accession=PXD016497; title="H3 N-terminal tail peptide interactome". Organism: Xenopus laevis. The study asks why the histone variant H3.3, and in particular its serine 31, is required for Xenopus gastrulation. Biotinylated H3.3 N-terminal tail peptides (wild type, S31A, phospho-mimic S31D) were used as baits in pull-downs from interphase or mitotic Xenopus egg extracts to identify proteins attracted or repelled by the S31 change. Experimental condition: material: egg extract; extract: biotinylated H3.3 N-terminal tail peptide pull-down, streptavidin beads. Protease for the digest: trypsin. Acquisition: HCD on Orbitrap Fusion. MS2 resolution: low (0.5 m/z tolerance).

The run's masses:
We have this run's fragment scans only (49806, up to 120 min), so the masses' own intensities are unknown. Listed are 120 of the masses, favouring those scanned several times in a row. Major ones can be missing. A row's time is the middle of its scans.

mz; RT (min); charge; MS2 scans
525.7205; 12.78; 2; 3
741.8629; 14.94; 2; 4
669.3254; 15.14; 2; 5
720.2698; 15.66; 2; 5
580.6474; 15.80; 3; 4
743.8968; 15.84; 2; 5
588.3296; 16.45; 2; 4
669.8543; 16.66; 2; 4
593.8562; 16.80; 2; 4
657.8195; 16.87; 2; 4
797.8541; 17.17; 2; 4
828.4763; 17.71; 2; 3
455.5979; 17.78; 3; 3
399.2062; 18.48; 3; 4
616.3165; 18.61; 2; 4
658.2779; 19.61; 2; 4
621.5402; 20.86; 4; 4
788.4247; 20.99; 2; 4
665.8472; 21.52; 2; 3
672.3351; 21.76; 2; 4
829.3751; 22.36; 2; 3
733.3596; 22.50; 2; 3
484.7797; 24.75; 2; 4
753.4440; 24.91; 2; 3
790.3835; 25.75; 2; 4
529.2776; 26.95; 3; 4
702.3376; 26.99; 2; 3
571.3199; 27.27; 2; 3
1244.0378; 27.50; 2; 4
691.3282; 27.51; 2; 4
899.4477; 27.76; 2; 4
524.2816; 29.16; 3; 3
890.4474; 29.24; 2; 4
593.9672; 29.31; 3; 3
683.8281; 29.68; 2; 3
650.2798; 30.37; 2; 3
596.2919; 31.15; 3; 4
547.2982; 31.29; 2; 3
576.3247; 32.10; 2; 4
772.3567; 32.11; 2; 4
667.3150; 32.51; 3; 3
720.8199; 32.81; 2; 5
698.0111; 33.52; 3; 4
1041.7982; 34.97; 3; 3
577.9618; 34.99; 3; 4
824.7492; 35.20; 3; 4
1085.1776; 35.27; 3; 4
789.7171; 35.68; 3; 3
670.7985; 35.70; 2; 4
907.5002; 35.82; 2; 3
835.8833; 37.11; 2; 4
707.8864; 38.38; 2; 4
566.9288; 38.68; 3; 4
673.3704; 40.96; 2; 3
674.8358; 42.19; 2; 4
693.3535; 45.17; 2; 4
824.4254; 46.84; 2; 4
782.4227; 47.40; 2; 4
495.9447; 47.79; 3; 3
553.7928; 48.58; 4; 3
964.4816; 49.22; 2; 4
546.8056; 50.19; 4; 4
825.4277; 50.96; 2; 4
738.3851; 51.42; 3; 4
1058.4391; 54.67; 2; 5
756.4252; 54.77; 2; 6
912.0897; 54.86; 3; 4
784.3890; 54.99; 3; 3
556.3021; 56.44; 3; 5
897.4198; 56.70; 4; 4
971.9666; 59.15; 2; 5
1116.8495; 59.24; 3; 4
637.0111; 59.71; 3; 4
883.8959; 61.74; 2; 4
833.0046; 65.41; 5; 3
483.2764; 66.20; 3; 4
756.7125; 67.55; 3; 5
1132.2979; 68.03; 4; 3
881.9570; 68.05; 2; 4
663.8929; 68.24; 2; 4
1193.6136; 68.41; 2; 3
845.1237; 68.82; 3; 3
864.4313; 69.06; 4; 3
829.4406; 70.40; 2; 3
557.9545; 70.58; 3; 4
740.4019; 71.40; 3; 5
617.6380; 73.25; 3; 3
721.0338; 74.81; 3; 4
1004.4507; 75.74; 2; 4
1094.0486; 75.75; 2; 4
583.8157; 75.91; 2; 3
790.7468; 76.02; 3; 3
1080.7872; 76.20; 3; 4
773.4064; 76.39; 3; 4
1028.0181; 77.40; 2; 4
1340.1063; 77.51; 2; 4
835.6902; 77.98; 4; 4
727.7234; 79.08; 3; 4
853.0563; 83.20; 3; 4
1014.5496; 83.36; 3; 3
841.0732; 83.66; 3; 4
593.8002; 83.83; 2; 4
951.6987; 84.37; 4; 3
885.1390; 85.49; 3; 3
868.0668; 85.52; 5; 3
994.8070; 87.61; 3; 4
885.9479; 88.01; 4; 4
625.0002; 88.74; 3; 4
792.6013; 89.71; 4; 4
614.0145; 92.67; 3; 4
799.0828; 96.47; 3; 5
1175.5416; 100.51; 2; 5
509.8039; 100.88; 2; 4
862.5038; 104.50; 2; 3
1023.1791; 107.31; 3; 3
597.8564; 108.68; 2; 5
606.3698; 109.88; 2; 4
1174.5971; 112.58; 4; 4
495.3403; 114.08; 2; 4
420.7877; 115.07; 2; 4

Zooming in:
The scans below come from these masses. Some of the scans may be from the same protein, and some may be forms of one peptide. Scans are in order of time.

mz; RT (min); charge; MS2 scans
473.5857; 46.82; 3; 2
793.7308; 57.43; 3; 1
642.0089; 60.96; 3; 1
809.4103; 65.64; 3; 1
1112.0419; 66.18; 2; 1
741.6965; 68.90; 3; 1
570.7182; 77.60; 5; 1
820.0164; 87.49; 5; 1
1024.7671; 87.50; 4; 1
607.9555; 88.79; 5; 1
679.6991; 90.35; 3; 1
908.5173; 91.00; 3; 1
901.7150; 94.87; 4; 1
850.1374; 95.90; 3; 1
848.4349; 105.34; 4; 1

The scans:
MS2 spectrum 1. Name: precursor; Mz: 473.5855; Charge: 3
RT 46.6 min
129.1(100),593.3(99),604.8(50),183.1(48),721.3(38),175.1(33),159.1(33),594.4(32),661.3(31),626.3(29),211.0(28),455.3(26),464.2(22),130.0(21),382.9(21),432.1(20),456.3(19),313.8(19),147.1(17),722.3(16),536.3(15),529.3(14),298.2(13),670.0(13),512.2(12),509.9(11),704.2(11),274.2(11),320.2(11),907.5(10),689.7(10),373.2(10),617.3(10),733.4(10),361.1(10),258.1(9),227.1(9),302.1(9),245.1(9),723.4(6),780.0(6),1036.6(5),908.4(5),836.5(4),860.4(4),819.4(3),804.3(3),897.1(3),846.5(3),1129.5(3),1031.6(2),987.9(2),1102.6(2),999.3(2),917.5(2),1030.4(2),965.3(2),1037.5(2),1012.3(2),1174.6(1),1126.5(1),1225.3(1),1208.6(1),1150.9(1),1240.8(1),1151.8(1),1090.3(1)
Best match: PLGDEWKGYVVR
Chance of being right: 0.99
What each peak is:
159.1  immonium W
175.1  y1
183.1  a2
211.0  b2
274.2  y2
361.1  y6 2+
373.2  y3
509.9  y8-H2O 2+
512.2  b5
536.3  y4
593.3  y5
594.4  y5 M+1
604.8  y10 2+
661.3  y11 2+
721.3  y6
722.3  y6 M+1
907.5  y7
908.4  y7 M+1
1036.6  y8
1037.5  y8 M+1
1208.6  y10

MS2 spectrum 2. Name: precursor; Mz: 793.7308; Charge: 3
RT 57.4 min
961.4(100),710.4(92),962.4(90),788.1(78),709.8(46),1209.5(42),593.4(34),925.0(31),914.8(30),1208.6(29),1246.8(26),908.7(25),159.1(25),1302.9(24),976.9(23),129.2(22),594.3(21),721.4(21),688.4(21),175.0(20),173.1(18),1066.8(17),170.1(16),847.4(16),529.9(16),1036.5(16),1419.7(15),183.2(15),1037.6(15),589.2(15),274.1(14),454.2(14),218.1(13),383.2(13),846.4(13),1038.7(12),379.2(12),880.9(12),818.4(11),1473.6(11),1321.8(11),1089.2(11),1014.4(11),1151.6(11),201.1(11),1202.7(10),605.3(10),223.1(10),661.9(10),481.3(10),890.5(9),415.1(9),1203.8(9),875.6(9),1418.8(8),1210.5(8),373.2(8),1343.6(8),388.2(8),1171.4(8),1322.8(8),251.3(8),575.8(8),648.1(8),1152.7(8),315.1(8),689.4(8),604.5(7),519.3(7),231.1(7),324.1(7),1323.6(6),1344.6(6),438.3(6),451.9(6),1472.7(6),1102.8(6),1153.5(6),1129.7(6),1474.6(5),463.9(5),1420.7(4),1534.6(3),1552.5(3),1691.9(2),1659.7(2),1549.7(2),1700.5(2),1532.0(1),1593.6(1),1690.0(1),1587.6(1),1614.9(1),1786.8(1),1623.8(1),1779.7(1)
Against scan 1, this peptide measures about 960.44 Da heavier. The peaks in common include that scan's y1, y2, y3, y5, y6, y8, y10 and y10 2+. Moved by the same mass: scan 1's b2 to 1171.4 (b11 here), b5 to 1472.7 (b14 here).
Best match: RMATEVSADPLGDEWKGYVVR
Chance of being right: 0.98
What each peak is:
159.1  immonium W
175.0  y1
231.1  b4 2+
274.1  y2
373.2  y3
388.2  b7 2+
454.2  y7 2+
481.3  b9 2+
529.9  b10 2+
589.2  b5
593.4  y5
605.3  y10 2+
688.4  b6
689.4  b6 M+1
709.8  y12 2+
721.4  y6
788.1  parent-H2O 3+
818.4  a8
846.4  b8 or y15 2+
890.5  y7-NH3
961.4  b9
1036.5  y8
1151.6  y9
1152.7  y9 M+1
1171.4  b11
1208.6  y10
1321.8  y11
1322.8  y11 M+1
1343.6  b13
1344.6  b13 M+1
1418.8  y12
1472.7  b14
1691.9  y15
1786.8  b16

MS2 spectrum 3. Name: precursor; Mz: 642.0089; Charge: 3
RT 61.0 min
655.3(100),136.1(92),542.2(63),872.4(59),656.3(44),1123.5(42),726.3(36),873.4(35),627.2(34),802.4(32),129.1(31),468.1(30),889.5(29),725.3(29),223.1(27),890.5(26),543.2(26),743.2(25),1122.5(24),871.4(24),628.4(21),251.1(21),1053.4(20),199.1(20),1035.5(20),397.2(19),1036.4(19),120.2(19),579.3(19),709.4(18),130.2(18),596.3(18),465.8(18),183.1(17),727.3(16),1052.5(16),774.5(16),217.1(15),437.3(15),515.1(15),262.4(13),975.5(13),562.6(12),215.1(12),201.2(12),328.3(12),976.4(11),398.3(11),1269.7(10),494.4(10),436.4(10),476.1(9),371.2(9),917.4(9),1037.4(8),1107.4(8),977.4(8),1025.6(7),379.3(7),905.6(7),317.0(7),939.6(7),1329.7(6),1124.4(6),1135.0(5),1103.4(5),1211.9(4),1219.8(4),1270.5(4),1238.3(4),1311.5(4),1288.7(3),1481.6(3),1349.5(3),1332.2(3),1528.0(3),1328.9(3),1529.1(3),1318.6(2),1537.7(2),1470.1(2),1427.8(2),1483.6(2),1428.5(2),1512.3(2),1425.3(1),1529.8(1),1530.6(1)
Best match: RVGASALFSYFEQAHIK
Chance of being right: 0.99
What each peak is:
129.1  a1 or y1-H2O
136.1  immonium Y
199.1  y3 2+
328.3  b7 2+
397.2  y3
468.1  y4
542.2  b6
543.2  b6 M+1
579.3  y5-NH3
596.3  y5
655.3  b7
656.3  b7 M+1
725.3  y6
802.4  b8
871.4  b9-H2O
872.4  y7
873.4  y7 M+1
889.5  b9 or b16 2+
1035.5  y8
1052.5  b10
1122.5  y9
1269.7  y10
1270.5  y10 M+1
1311.5  b12-NH3

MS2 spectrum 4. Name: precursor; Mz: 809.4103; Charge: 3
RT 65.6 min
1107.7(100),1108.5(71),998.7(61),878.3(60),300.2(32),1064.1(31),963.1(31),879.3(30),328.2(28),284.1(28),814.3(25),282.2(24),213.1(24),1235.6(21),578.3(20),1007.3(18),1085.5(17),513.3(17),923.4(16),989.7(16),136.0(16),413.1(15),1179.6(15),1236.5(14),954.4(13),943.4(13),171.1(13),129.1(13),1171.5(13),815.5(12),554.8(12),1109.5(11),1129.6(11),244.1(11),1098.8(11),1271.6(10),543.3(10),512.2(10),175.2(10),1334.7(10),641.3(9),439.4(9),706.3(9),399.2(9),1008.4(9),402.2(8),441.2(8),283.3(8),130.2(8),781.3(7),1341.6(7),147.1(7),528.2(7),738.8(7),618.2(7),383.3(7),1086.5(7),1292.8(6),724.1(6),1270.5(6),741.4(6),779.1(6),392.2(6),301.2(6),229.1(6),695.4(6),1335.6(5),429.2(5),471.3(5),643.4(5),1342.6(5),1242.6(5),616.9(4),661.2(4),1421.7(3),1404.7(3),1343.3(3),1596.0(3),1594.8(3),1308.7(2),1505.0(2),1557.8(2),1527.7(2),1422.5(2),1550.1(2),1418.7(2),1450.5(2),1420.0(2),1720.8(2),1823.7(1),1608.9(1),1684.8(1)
Best match: [+42.0106]-AVSMACARPLISVYSEKGETSGK
Chance of being right: 0.99
What each peak is:
129.1  y1-H2O
136.0  immonium Y
147.1  y1
213.1  b2
282.2  b3-H2O
300.2  b3
392.2  y4
413.1  b4-H2O
543.3  y10 2+
578.3  y6 or b11 2+
706.3  y7
738.8  y21 3+
814.3  b8-H2O
815.5  b8-H2O M+1
963.1  y18 2+
989.7  y19-H2O 2+
998.7  y19 2+
1064.1  y20 2+
1085.5  y10
1086.5  y10 M+1
1098.8  y21-H2O 2+
1107.7  y21 2+
1242.6  b12
1271.6  y12
1341.6  b13
1342.6  b13 M+1
1594.8  y15
1720.8  b16

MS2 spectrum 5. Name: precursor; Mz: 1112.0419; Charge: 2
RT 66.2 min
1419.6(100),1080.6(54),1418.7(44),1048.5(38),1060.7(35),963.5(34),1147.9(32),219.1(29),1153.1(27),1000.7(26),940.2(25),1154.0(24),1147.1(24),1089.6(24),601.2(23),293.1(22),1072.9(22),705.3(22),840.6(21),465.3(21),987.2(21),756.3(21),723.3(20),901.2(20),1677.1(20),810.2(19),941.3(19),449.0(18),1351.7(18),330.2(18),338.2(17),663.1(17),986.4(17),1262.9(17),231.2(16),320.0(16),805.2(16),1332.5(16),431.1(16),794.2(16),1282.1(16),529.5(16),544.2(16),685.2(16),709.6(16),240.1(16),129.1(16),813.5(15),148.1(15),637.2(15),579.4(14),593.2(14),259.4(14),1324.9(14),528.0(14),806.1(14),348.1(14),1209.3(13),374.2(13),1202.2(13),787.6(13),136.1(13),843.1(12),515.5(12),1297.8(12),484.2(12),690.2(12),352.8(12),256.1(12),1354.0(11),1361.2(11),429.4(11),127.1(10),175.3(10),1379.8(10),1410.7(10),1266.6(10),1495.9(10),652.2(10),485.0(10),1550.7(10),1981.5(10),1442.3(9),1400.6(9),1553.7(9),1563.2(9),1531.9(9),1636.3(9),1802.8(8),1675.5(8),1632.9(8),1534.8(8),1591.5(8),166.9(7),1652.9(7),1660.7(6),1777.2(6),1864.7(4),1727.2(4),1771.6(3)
Best match: M[+15.9949]ATEVAADPLGDEWKGYVVR
Chance of being right: 0.90
What each peak is:
136.1  immonium Y
175.3  y1
219.1  b2
256.1  y2-H2O
320.0  b3
431.1  b4-H2O
449.0  b4
593.2  y5
601.2  b6-H2O
690.2  b7
805.2  b8
1418.7  y12

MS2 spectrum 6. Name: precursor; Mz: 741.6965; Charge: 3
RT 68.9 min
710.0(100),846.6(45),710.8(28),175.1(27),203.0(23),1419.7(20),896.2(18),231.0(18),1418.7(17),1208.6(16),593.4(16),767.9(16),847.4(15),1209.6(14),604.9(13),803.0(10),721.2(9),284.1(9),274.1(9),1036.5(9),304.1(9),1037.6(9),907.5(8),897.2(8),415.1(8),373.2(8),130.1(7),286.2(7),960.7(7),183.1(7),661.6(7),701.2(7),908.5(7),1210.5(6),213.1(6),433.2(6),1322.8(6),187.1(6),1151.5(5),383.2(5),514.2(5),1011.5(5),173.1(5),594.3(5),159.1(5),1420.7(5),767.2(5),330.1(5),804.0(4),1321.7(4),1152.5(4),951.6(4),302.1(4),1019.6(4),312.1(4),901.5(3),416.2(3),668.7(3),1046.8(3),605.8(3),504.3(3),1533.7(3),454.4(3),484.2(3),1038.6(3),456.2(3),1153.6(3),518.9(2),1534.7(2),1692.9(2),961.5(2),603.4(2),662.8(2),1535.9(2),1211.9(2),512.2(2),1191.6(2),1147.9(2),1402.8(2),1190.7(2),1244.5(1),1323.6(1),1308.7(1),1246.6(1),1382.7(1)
Compared with scan 2, the neutral mass is about 156.10 Da lighter. The peaks in common include that scan's y7 2+, y8, y9, y10, y10 2+, y11, y12 and y12 2+. Shifted by that mass: that scan's b5 to 433.2 (b4 here).
Best match: MATEVSADPLGDEWKGYVVR
Chance of being right: 0.99
What each peak is:
159.1  immonium W
175.1  y1
187.1  y3 2+
203.0  b2
274.1  y2
286.2  b3-H2O
304.1  b3
373.2  y3
415.1  b4-H2O
416.2  b4-H2O M+1
433.2  b4
454.4  y7 2+
514.2  b5-H2O
518.9  y8 2+
593.4  y5
604.9  y10 2+
710.0  y12 2+
721.2  y6
803.0  y14 2+
846.6  y15 2+
896.2  y16 2+
907.5  y7
960.7  y17 2+
1011.5  y18 2+
1036.5  y8
1046.8  y19 2+
1151.5  y9
1152.5  y9 M+1
1208.6  y10
1209.6  y10 M+1
1321.7  y11
1418.7  y12
1533.7  y13
1534.7  y13 M+1

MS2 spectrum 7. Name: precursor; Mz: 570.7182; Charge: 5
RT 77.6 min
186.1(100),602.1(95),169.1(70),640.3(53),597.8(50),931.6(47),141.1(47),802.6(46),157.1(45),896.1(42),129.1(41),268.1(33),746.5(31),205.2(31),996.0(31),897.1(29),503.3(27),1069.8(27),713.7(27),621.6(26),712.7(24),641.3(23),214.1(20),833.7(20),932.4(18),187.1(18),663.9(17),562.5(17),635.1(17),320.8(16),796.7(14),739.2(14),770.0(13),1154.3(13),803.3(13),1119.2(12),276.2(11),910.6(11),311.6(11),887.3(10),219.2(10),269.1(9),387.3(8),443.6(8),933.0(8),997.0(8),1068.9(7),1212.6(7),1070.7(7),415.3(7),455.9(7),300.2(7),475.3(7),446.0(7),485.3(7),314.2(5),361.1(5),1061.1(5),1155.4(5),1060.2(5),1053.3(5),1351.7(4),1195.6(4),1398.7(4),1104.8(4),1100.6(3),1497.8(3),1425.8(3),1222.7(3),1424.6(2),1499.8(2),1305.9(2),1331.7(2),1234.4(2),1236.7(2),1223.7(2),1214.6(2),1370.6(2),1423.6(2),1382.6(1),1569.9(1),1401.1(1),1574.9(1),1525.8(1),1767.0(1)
Best match: NVTMPAVFKAPIRPDIVNFVHTNLR
Chance of being right: 0.98
What each peak is:
157.1  y1-H2O
186.1  a2
214.1  b2
320.8  y5 2+
446.0  b4
485.3  y4-H2O
503.3  y4
597.8  y15 3+
621.6  y16 3+
635.1  b12 2+
640.3  y5
641.3  y5 M+1
713.7  b13 2+
739.2  y6
746.5  y19 3+
770.0  y20 3+
802.6  y21 3+
896.1  y15 2+
931.6  y16 2+
996.0  y17 2+
1060.2  y18-H2O 2+
1068.9  y18 2+
1154.3  y20 2+
1195.6  y10-NH3
1212.6  y10
1424.6  y12
1425.8  b13

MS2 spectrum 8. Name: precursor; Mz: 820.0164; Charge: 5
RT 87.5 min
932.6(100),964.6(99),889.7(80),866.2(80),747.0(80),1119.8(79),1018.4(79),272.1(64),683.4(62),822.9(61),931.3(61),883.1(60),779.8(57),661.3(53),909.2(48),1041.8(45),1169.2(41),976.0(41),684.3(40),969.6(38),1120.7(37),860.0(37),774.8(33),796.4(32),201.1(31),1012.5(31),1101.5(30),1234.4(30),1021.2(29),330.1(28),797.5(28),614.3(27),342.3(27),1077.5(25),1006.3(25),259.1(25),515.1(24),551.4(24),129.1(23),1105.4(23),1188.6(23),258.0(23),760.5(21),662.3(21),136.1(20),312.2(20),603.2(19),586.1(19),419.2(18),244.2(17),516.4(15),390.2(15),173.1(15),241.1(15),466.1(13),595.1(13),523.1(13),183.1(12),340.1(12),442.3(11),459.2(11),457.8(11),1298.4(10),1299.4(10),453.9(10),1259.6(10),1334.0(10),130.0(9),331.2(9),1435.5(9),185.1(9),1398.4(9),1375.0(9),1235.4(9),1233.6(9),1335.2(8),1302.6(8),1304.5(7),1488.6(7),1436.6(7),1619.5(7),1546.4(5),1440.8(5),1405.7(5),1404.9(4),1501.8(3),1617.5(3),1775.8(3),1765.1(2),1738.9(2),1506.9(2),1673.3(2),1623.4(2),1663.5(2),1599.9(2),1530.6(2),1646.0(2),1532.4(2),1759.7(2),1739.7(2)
Best match: TFEHVTSEIGAEEAEEVGVEHLLRDIKDTTVGTLSQR
Chance of being right: 0.99
What each peak is:
258.0  b4 2+
390.2  y3
466.1  b8 2+
515.1  b4
523.1  b9 2+
551.4  b10 2+
603.2  y11 2+
614.3  b5
661.3  y6
662.3  y6 M+1
747.0  y20 3+
760.5  y7
779.8  y21 3+
822.9  y22 3+
866.2  y23 3+
889.7  y24 3+
931.3  b8
932.6  y25 3+
964.6  b26 3+
1018.4  y28 3+
1041.8  y18 2+
1077.5  y10
1101.5  b10
1119.8  y20 2+
1169.2  y21 2+
1188.6  y11-NH3 or b22-H2O 2+
1233.6  y22 2+
1298.4  y23 2+
1334.0  y24 2+
1398.4  y25 2+
1501.8  b14
1759.7  b16

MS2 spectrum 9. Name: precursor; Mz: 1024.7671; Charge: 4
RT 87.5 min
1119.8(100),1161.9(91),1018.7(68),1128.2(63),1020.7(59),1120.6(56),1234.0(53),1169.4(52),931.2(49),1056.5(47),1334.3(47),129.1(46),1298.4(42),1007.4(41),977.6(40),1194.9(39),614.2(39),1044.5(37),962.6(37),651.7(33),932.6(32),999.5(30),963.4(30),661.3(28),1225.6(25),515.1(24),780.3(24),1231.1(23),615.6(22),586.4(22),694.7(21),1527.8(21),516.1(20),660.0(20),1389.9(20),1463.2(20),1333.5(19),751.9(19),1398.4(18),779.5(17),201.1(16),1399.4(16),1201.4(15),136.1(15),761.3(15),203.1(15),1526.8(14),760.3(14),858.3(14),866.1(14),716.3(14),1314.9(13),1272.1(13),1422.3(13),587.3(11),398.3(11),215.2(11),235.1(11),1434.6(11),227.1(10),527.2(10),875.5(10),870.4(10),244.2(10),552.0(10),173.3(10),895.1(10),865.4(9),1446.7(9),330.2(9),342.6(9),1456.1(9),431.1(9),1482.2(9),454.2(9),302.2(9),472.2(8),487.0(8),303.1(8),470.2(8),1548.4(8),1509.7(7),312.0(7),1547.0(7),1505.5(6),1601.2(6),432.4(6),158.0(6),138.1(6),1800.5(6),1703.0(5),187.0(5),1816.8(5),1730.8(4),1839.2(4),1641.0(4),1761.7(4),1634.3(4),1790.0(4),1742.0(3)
Same neutral mass as scan 8, in a different charge state and at about the same time. Shared peaks include that scan's y6, y7, y20 2+, y21 2+, y22 2+, y23 2+, y25 2+ and y25 3+.
Best match: TFEHVTSEIGAEEAEEVGVEHLLRDIKDTTVGTLSQR
Chance of being right: 0.99
What each peak is:
158.0  y1-NH3
431.1  y8 2+
515.1  b4
586.4  y5-H2O or a5
614.2  b5
651.7  b12 2+
660.0  y12 2+
661.3  y6
694.7  y18 3+
760.3  y7
761.3  b21 3+
931.2  b8
932.6  y25 3+
962.6  y9
1007.4  b27 3+
1044.5  b9
1119.8  y20 2+
1128.2  y31 3+
1161.9  y32 3+
1169.4  y21 2+
1194.9  y33 3+
1234.0  y22 2+
1298.4  y23 2+
1333.5  y24 2+
1389.9  b25 2+ or y25-NH3 2+
1398.4  y25 2+
1446.7  b26 2+
1463.2  y26 2+
1526.8  y28 2+
1703.0  y15
1742.0  y32 2+

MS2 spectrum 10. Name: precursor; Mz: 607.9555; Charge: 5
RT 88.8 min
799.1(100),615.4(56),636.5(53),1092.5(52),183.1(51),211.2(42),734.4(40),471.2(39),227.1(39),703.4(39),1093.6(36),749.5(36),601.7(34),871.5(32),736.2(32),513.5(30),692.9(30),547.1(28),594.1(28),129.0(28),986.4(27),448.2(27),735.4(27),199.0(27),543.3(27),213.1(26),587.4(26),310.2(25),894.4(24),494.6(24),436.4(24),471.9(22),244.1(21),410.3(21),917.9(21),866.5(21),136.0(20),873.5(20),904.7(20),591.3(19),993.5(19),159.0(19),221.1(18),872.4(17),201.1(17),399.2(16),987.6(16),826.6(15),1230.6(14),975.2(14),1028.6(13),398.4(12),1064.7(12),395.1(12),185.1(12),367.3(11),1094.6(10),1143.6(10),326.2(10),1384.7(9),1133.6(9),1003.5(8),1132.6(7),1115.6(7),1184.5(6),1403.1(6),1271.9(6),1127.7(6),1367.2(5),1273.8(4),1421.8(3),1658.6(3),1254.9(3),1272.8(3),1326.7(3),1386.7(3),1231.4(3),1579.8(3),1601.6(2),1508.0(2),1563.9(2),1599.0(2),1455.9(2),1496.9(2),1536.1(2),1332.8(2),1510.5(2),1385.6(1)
Best match: PELAVERVVVHPLVLLSVVDHFNRIGK
Chance of being right: 0.99
What each peak is:
129.0  y1-H2O
199.0  a2
227.1  b2
398.4  b7 2+
436.4  y7 2+
448.2  b8 2+
543.3  y9 2+
547.1  b10 2+
587.4  y5
615.4  b11 2+
636.5  y11 2+
692.9  y12 2+
734.4  y6
749.5  y13 2+
799.1  y14 2+
826.6  b15 2+
866.5  a8
871.5  y7
872.4  y7 M+1
894.4  b8
986.4  y8
987.6  y8 M+1
993.5  b9
1064.7  a10
1092.5  b10
1093.6  b10 M+1
1184.5  y10
1254.9  y22-H2O 2+
1271.9  y11
1272.8  y11 M+1
1326.7  b12
1384.7  y12
1385.6  y12 M+1
1421.8  b13-H2O
1579.8  y14-NH3

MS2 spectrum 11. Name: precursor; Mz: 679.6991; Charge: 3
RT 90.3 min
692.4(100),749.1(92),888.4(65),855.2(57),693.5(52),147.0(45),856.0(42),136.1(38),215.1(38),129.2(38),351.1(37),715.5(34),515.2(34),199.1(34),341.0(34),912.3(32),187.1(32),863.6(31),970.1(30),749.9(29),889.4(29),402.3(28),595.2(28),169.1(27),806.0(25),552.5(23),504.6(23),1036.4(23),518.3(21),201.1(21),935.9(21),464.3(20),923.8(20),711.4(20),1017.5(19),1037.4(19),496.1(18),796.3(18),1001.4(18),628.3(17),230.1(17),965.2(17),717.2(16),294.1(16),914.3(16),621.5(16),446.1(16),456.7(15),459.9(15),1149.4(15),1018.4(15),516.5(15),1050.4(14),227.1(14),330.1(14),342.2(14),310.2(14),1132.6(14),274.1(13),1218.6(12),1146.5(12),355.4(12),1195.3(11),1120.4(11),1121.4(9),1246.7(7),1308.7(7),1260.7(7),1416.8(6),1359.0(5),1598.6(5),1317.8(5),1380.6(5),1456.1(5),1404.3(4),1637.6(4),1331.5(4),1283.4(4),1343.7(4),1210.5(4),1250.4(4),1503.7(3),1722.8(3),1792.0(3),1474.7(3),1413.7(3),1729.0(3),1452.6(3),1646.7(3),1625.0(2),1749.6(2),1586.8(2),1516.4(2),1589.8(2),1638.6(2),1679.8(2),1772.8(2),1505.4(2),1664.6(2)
Best match: VDNPDPERLIPVPMIGFK
Chance of being right: 0.99
What each peak is:
129.2  y1-H2O
147.0  y1
187.1  a2
215.1  b2
294.1  y2
351.1  y3
446.1  y4-H2O
464.3  y4
595.2  y5
692.4  y6
693.5  y6 M+1
749.1  y13 2+
855.2  y15 2+
863.6  b16-H2O 2+
888.4  y8
889.4  y8 M+1
912.3  y16 2+
1001.4  y9
1036.4  b9
1149.4  b10
1246.7  b11

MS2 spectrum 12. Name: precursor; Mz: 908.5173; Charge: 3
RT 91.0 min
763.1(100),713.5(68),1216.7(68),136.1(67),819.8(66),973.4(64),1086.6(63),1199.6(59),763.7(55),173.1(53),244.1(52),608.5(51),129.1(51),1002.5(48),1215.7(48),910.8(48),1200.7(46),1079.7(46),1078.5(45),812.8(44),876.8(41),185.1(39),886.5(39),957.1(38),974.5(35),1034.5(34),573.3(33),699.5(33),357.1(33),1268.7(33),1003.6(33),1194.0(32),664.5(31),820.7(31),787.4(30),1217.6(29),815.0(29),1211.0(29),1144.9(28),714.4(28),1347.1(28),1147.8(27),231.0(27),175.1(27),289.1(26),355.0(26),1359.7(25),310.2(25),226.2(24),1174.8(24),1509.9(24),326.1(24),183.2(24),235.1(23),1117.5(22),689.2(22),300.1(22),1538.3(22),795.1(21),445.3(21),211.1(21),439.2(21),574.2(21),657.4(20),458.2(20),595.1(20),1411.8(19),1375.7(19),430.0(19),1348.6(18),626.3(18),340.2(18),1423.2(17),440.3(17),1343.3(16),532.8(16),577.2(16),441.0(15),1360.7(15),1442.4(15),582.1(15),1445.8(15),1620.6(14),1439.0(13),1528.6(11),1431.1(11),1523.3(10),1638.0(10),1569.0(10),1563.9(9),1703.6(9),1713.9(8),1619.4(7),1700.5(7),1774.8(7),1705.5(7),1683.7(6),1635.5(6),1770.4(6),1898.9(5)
Best match: PELAVDRVVVHPLVLLSVVDHFNR
Chance of being right: 0.98
What each peak is:
175.1  y1
289.1  y2
340.2  b3
441.0  b8 2+
573.3  y4
608.5  b11 2+
713.5  b13 2+
763.1  b14 2+
763.7  b21 3+
787.4  y6
812.8  b22 3+
819.8  b15 2+
886.5  y7
973.4  y8
974.5  y8 M+1
1078.5  b10
1086.6  y9
1144.9  b21 2+
1199.6  y10
1200.7  y10 M+1
1215.7  b11
1411.8  y12
1638.0  b15

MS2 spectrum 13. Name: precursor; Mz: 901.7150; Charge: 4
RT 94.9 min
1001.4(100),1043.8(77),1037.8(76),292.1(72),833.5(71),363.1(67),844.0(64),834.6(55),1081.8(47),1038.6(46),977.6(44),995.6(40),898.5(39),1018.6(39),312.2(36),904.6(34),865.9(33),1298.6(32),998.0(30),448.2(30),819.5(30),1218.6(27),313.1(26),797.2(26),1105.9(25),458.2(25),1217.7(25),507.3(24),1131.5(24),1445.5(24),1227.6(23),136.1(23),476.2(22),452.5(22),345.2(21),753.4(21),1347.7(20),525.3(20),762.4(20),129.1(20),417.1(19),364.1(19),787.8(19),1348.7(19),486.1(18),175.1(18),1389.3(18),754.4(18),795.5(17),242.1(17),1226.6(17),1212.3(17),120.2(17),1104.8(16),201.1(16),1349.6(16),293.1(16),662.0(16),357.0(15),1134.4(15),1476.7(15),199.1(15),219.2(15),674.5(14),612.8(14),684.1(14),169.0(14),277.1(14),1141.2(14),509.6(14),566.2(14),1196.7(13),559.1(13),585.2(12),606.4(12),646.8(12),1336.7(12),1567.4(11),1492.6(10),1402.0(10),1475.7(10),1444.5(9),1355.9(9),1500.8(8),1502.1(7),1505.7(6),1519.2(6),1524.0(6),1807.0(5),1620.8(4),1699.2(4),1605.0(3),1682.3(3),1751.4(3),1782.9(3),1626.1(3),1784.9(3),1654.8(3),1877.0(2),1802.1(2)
Best match: SGFAIQAEEEQLRVQLDTIQSELNAPTQFKGR
Chance of being right: 0.90
What each peak is:
120.2  immonium F
175.1  y1
292.1  b3
345.2  b4-H2O
363.1  b4
364.1  b4 M+1
458.2  b5-H2O
476.2  b5
507.3  y4
674.5  y12 2+
833.5  y7
844.0  b15 2+
904.6  y8
977.6  y25 3+
1018.6  y9
1043.8  y27 3+
1131.5  y10
1336.7  y23 2+
1347.7  y12
1348.7  y12 M+1
1475.7  y13
1500.8  y26 2+
1782.9  b16-NH3

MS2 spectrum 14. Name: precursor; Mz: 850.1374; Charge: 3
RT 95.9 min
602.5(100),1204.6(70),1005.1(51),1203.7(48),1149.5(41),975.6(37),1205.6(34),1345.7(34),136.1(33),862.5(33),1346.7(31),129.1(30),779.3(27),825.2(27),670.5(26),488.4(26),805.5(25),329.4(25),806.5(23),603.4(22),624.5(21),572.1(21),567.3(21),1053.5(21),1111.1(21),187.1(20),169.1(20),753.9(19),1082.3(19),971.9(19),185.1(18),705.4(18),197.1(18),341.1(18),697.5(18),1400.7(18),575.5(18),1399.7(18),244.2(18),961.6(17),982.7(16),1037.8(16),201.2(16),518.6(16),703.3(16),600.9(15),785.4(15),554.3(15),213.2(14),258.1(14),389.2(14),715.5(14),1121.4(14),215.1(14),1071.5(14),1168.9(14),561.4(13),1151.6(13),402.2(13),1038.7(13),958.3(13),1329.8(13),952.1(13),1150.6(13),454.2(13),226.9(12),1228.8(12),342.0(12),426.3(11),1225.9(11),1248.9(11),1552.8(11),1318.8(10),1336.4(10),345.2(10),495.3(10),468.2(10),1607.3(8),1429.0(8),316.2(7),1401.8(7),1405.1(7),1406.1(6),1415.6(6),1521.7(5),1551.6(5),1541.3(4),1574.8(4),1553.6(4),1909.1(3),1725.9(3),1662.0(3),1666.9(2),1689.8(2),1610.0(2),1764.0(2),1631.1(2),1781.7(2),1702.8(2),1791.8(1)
Compared with scan 11, this peptide measures about 511.31 Da heavier. Shared peaks include that scan's b2 and b10. Moved by the same mass: that scan's y2 to 805.5 (y6 here), y3 to 862.5 (y7 here), y4 to 975.6 (y8 here), y6 to 1203.7 (y10 here), y8 to 1399.7 (y12 here).
Best match: VDNPDPERLIPVPMIGFKELLR
Chance of being right: 0.99
What each peak is:
187.1  a2
197.1  b2-H2O
201.2  y3 2+
215.1  b2
426.3  b4
488.4  y8 2+
575.5  b10 2+
602.5  y10 2+
805.5  y6
862.5  y7
975.6  y8
1005.1  y17 2+
1111.1  y19 2+
1149.5  b10
1150.6  b10 M+1
1203.7  y10
1345.7  b12
1346.7  b12 M+1
1399.7  y12
1400.7  y12 M+1
1725.9  b16-H2O
1764.0  y15-H2O

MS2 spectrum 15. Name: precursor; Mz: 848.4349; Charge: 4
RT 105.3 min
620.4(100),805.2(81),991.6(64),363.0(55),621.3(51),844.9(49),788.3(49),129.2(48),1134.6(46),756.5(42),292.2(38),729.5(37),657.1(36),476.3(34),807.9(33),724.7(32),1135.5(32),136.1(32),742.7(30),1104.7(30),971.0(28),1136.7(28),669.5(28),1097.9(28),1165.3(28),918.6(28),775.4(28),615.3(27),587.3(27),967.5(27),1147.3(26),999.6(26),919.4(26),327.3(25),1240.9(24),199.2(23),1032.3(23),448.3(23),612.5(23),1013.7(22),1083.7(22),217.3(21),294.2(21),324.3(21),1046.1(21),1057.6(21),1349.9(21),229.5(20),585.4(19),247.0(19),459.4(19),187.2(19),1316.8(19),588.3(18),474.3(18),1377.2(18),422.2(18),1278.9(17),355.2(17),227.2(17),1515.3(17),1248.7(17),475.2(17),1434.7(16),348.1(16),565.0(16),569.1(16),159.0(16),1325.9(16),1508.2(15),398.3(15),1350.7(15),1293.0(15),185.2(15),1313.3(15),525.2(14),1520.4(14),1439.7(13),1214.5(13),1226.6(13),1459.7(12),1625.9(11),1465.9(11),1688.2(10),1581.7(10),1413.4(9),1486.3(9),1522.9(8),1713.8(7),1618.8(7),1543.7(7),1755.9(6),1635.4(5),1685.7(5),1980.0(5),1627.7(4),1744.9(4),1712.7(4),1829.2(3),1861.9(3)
Against scan 13, the neutral mass is about 213.12 Da lighter. Shared peaks include that scan's b3, b4 and b5. Shifted by that mass: scan 13's y4 to 294.2 (y2 here), y7 to 620.4 (y5 here), y9 to 805.2 (y7 here), y10 to 918.6 (y8 here), y12 to 1134.6 (y10 here).
Best match: SGFAIQAEEEQLRVQLDTIQSELNAPTQFK
Chance of being right: 0.90
What each peak is:
129.2  y1-H2O
292.2  b3
294.2  y2
363.0  b4
422.2  y3
448.3  a5
476.3  b5
587.3  b6-NH3
620.4  y5
621.3  y5 M+1
805.2  y7
918.6  y8
999.6  b18-H2O 2+
1134.6  y10
1135.5  y10 M+1
1165.3  y20 2+
1377.2  b25-H2O 2+
1434.7  b26 2+
1459.7  b13

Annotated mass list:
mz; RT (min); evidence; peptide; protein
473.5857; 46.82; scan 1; PLGDEWKGYVVR; rps6
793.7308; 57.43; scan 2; RMATEVSADPLGDEWKGYVVR; a variant or close relative of rps6
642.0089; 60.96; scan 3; RVGASALFSYFEQAHIK; nup54.S
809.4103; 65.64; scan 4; [+42.0106]-AVSMACARPLISVYSEKGETSGK; rpl4-b
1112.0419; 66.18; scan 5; M[+15.9949]ATEVAADPLGDEWKGYVVR; rps6
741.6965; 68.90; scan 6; MATEVSADPLGDEWKGYVVR; a variant or close relative of rps6
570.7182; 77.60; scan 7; NVTMPAVFKAPIRPDIVNFVHTNLR; rpl4-b
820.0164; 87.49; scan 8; TFEHVTSEIGAEEAEEVGVEHLLRDIKDTTVGTLSQR; psmd7.L
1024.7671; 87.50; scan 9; TFEHVTSEIGAEEAEEVGVEHLLRDIKDTTVGTLSQR; psmd7.L
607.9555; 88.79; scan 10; PELAVERVVVHPLVLLSVVDHFNRIGK; a variant or close relative of psmd7.L
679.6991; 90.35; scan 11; VDNPDPERLIPVPMIGFK; nup54.S
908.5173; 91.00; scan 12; PELAVDRVVVHPLVLLSVVDHFNR; psmd7.L
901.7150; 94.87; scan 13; SGFAIQAEEEQLRVQLDTIQSELNAPTQFKGR; nup54.S
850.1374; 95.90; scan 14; VDNPDPERLIPVPMIGFKELLR; nup54.S
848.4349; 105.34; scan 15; SGFAIQAEEEQLRVQLDTIQSELNAPTQFK; nup54.S

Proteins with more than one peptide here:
- Scans 1, 2, 5 and 6: 4 peptides of Small ribosomal subunit protein eS6 (rps6, P39017) or of its close relatives.
- Scans 3, 11, 13, 14 and 15: 5 peptides of 54 kDa nucleoporin (nup54.S, A0A8J1LKZ2). These scans cover residues 337-353, 396-417 and 481-512 of its 589 residues.
- Scans 4 and 7: 2 peptides of Large ribosomal subunit protein uL4B (rpl4-b, P02385). These scans cover residues 2-49 of its 401 residues.
- Scans 8, 9, 10 and 12: 3 peptides of 26S proteasome non-ATPase regulatory subunit 7 (psmd7.L, Q66IY6) or of its close relatives.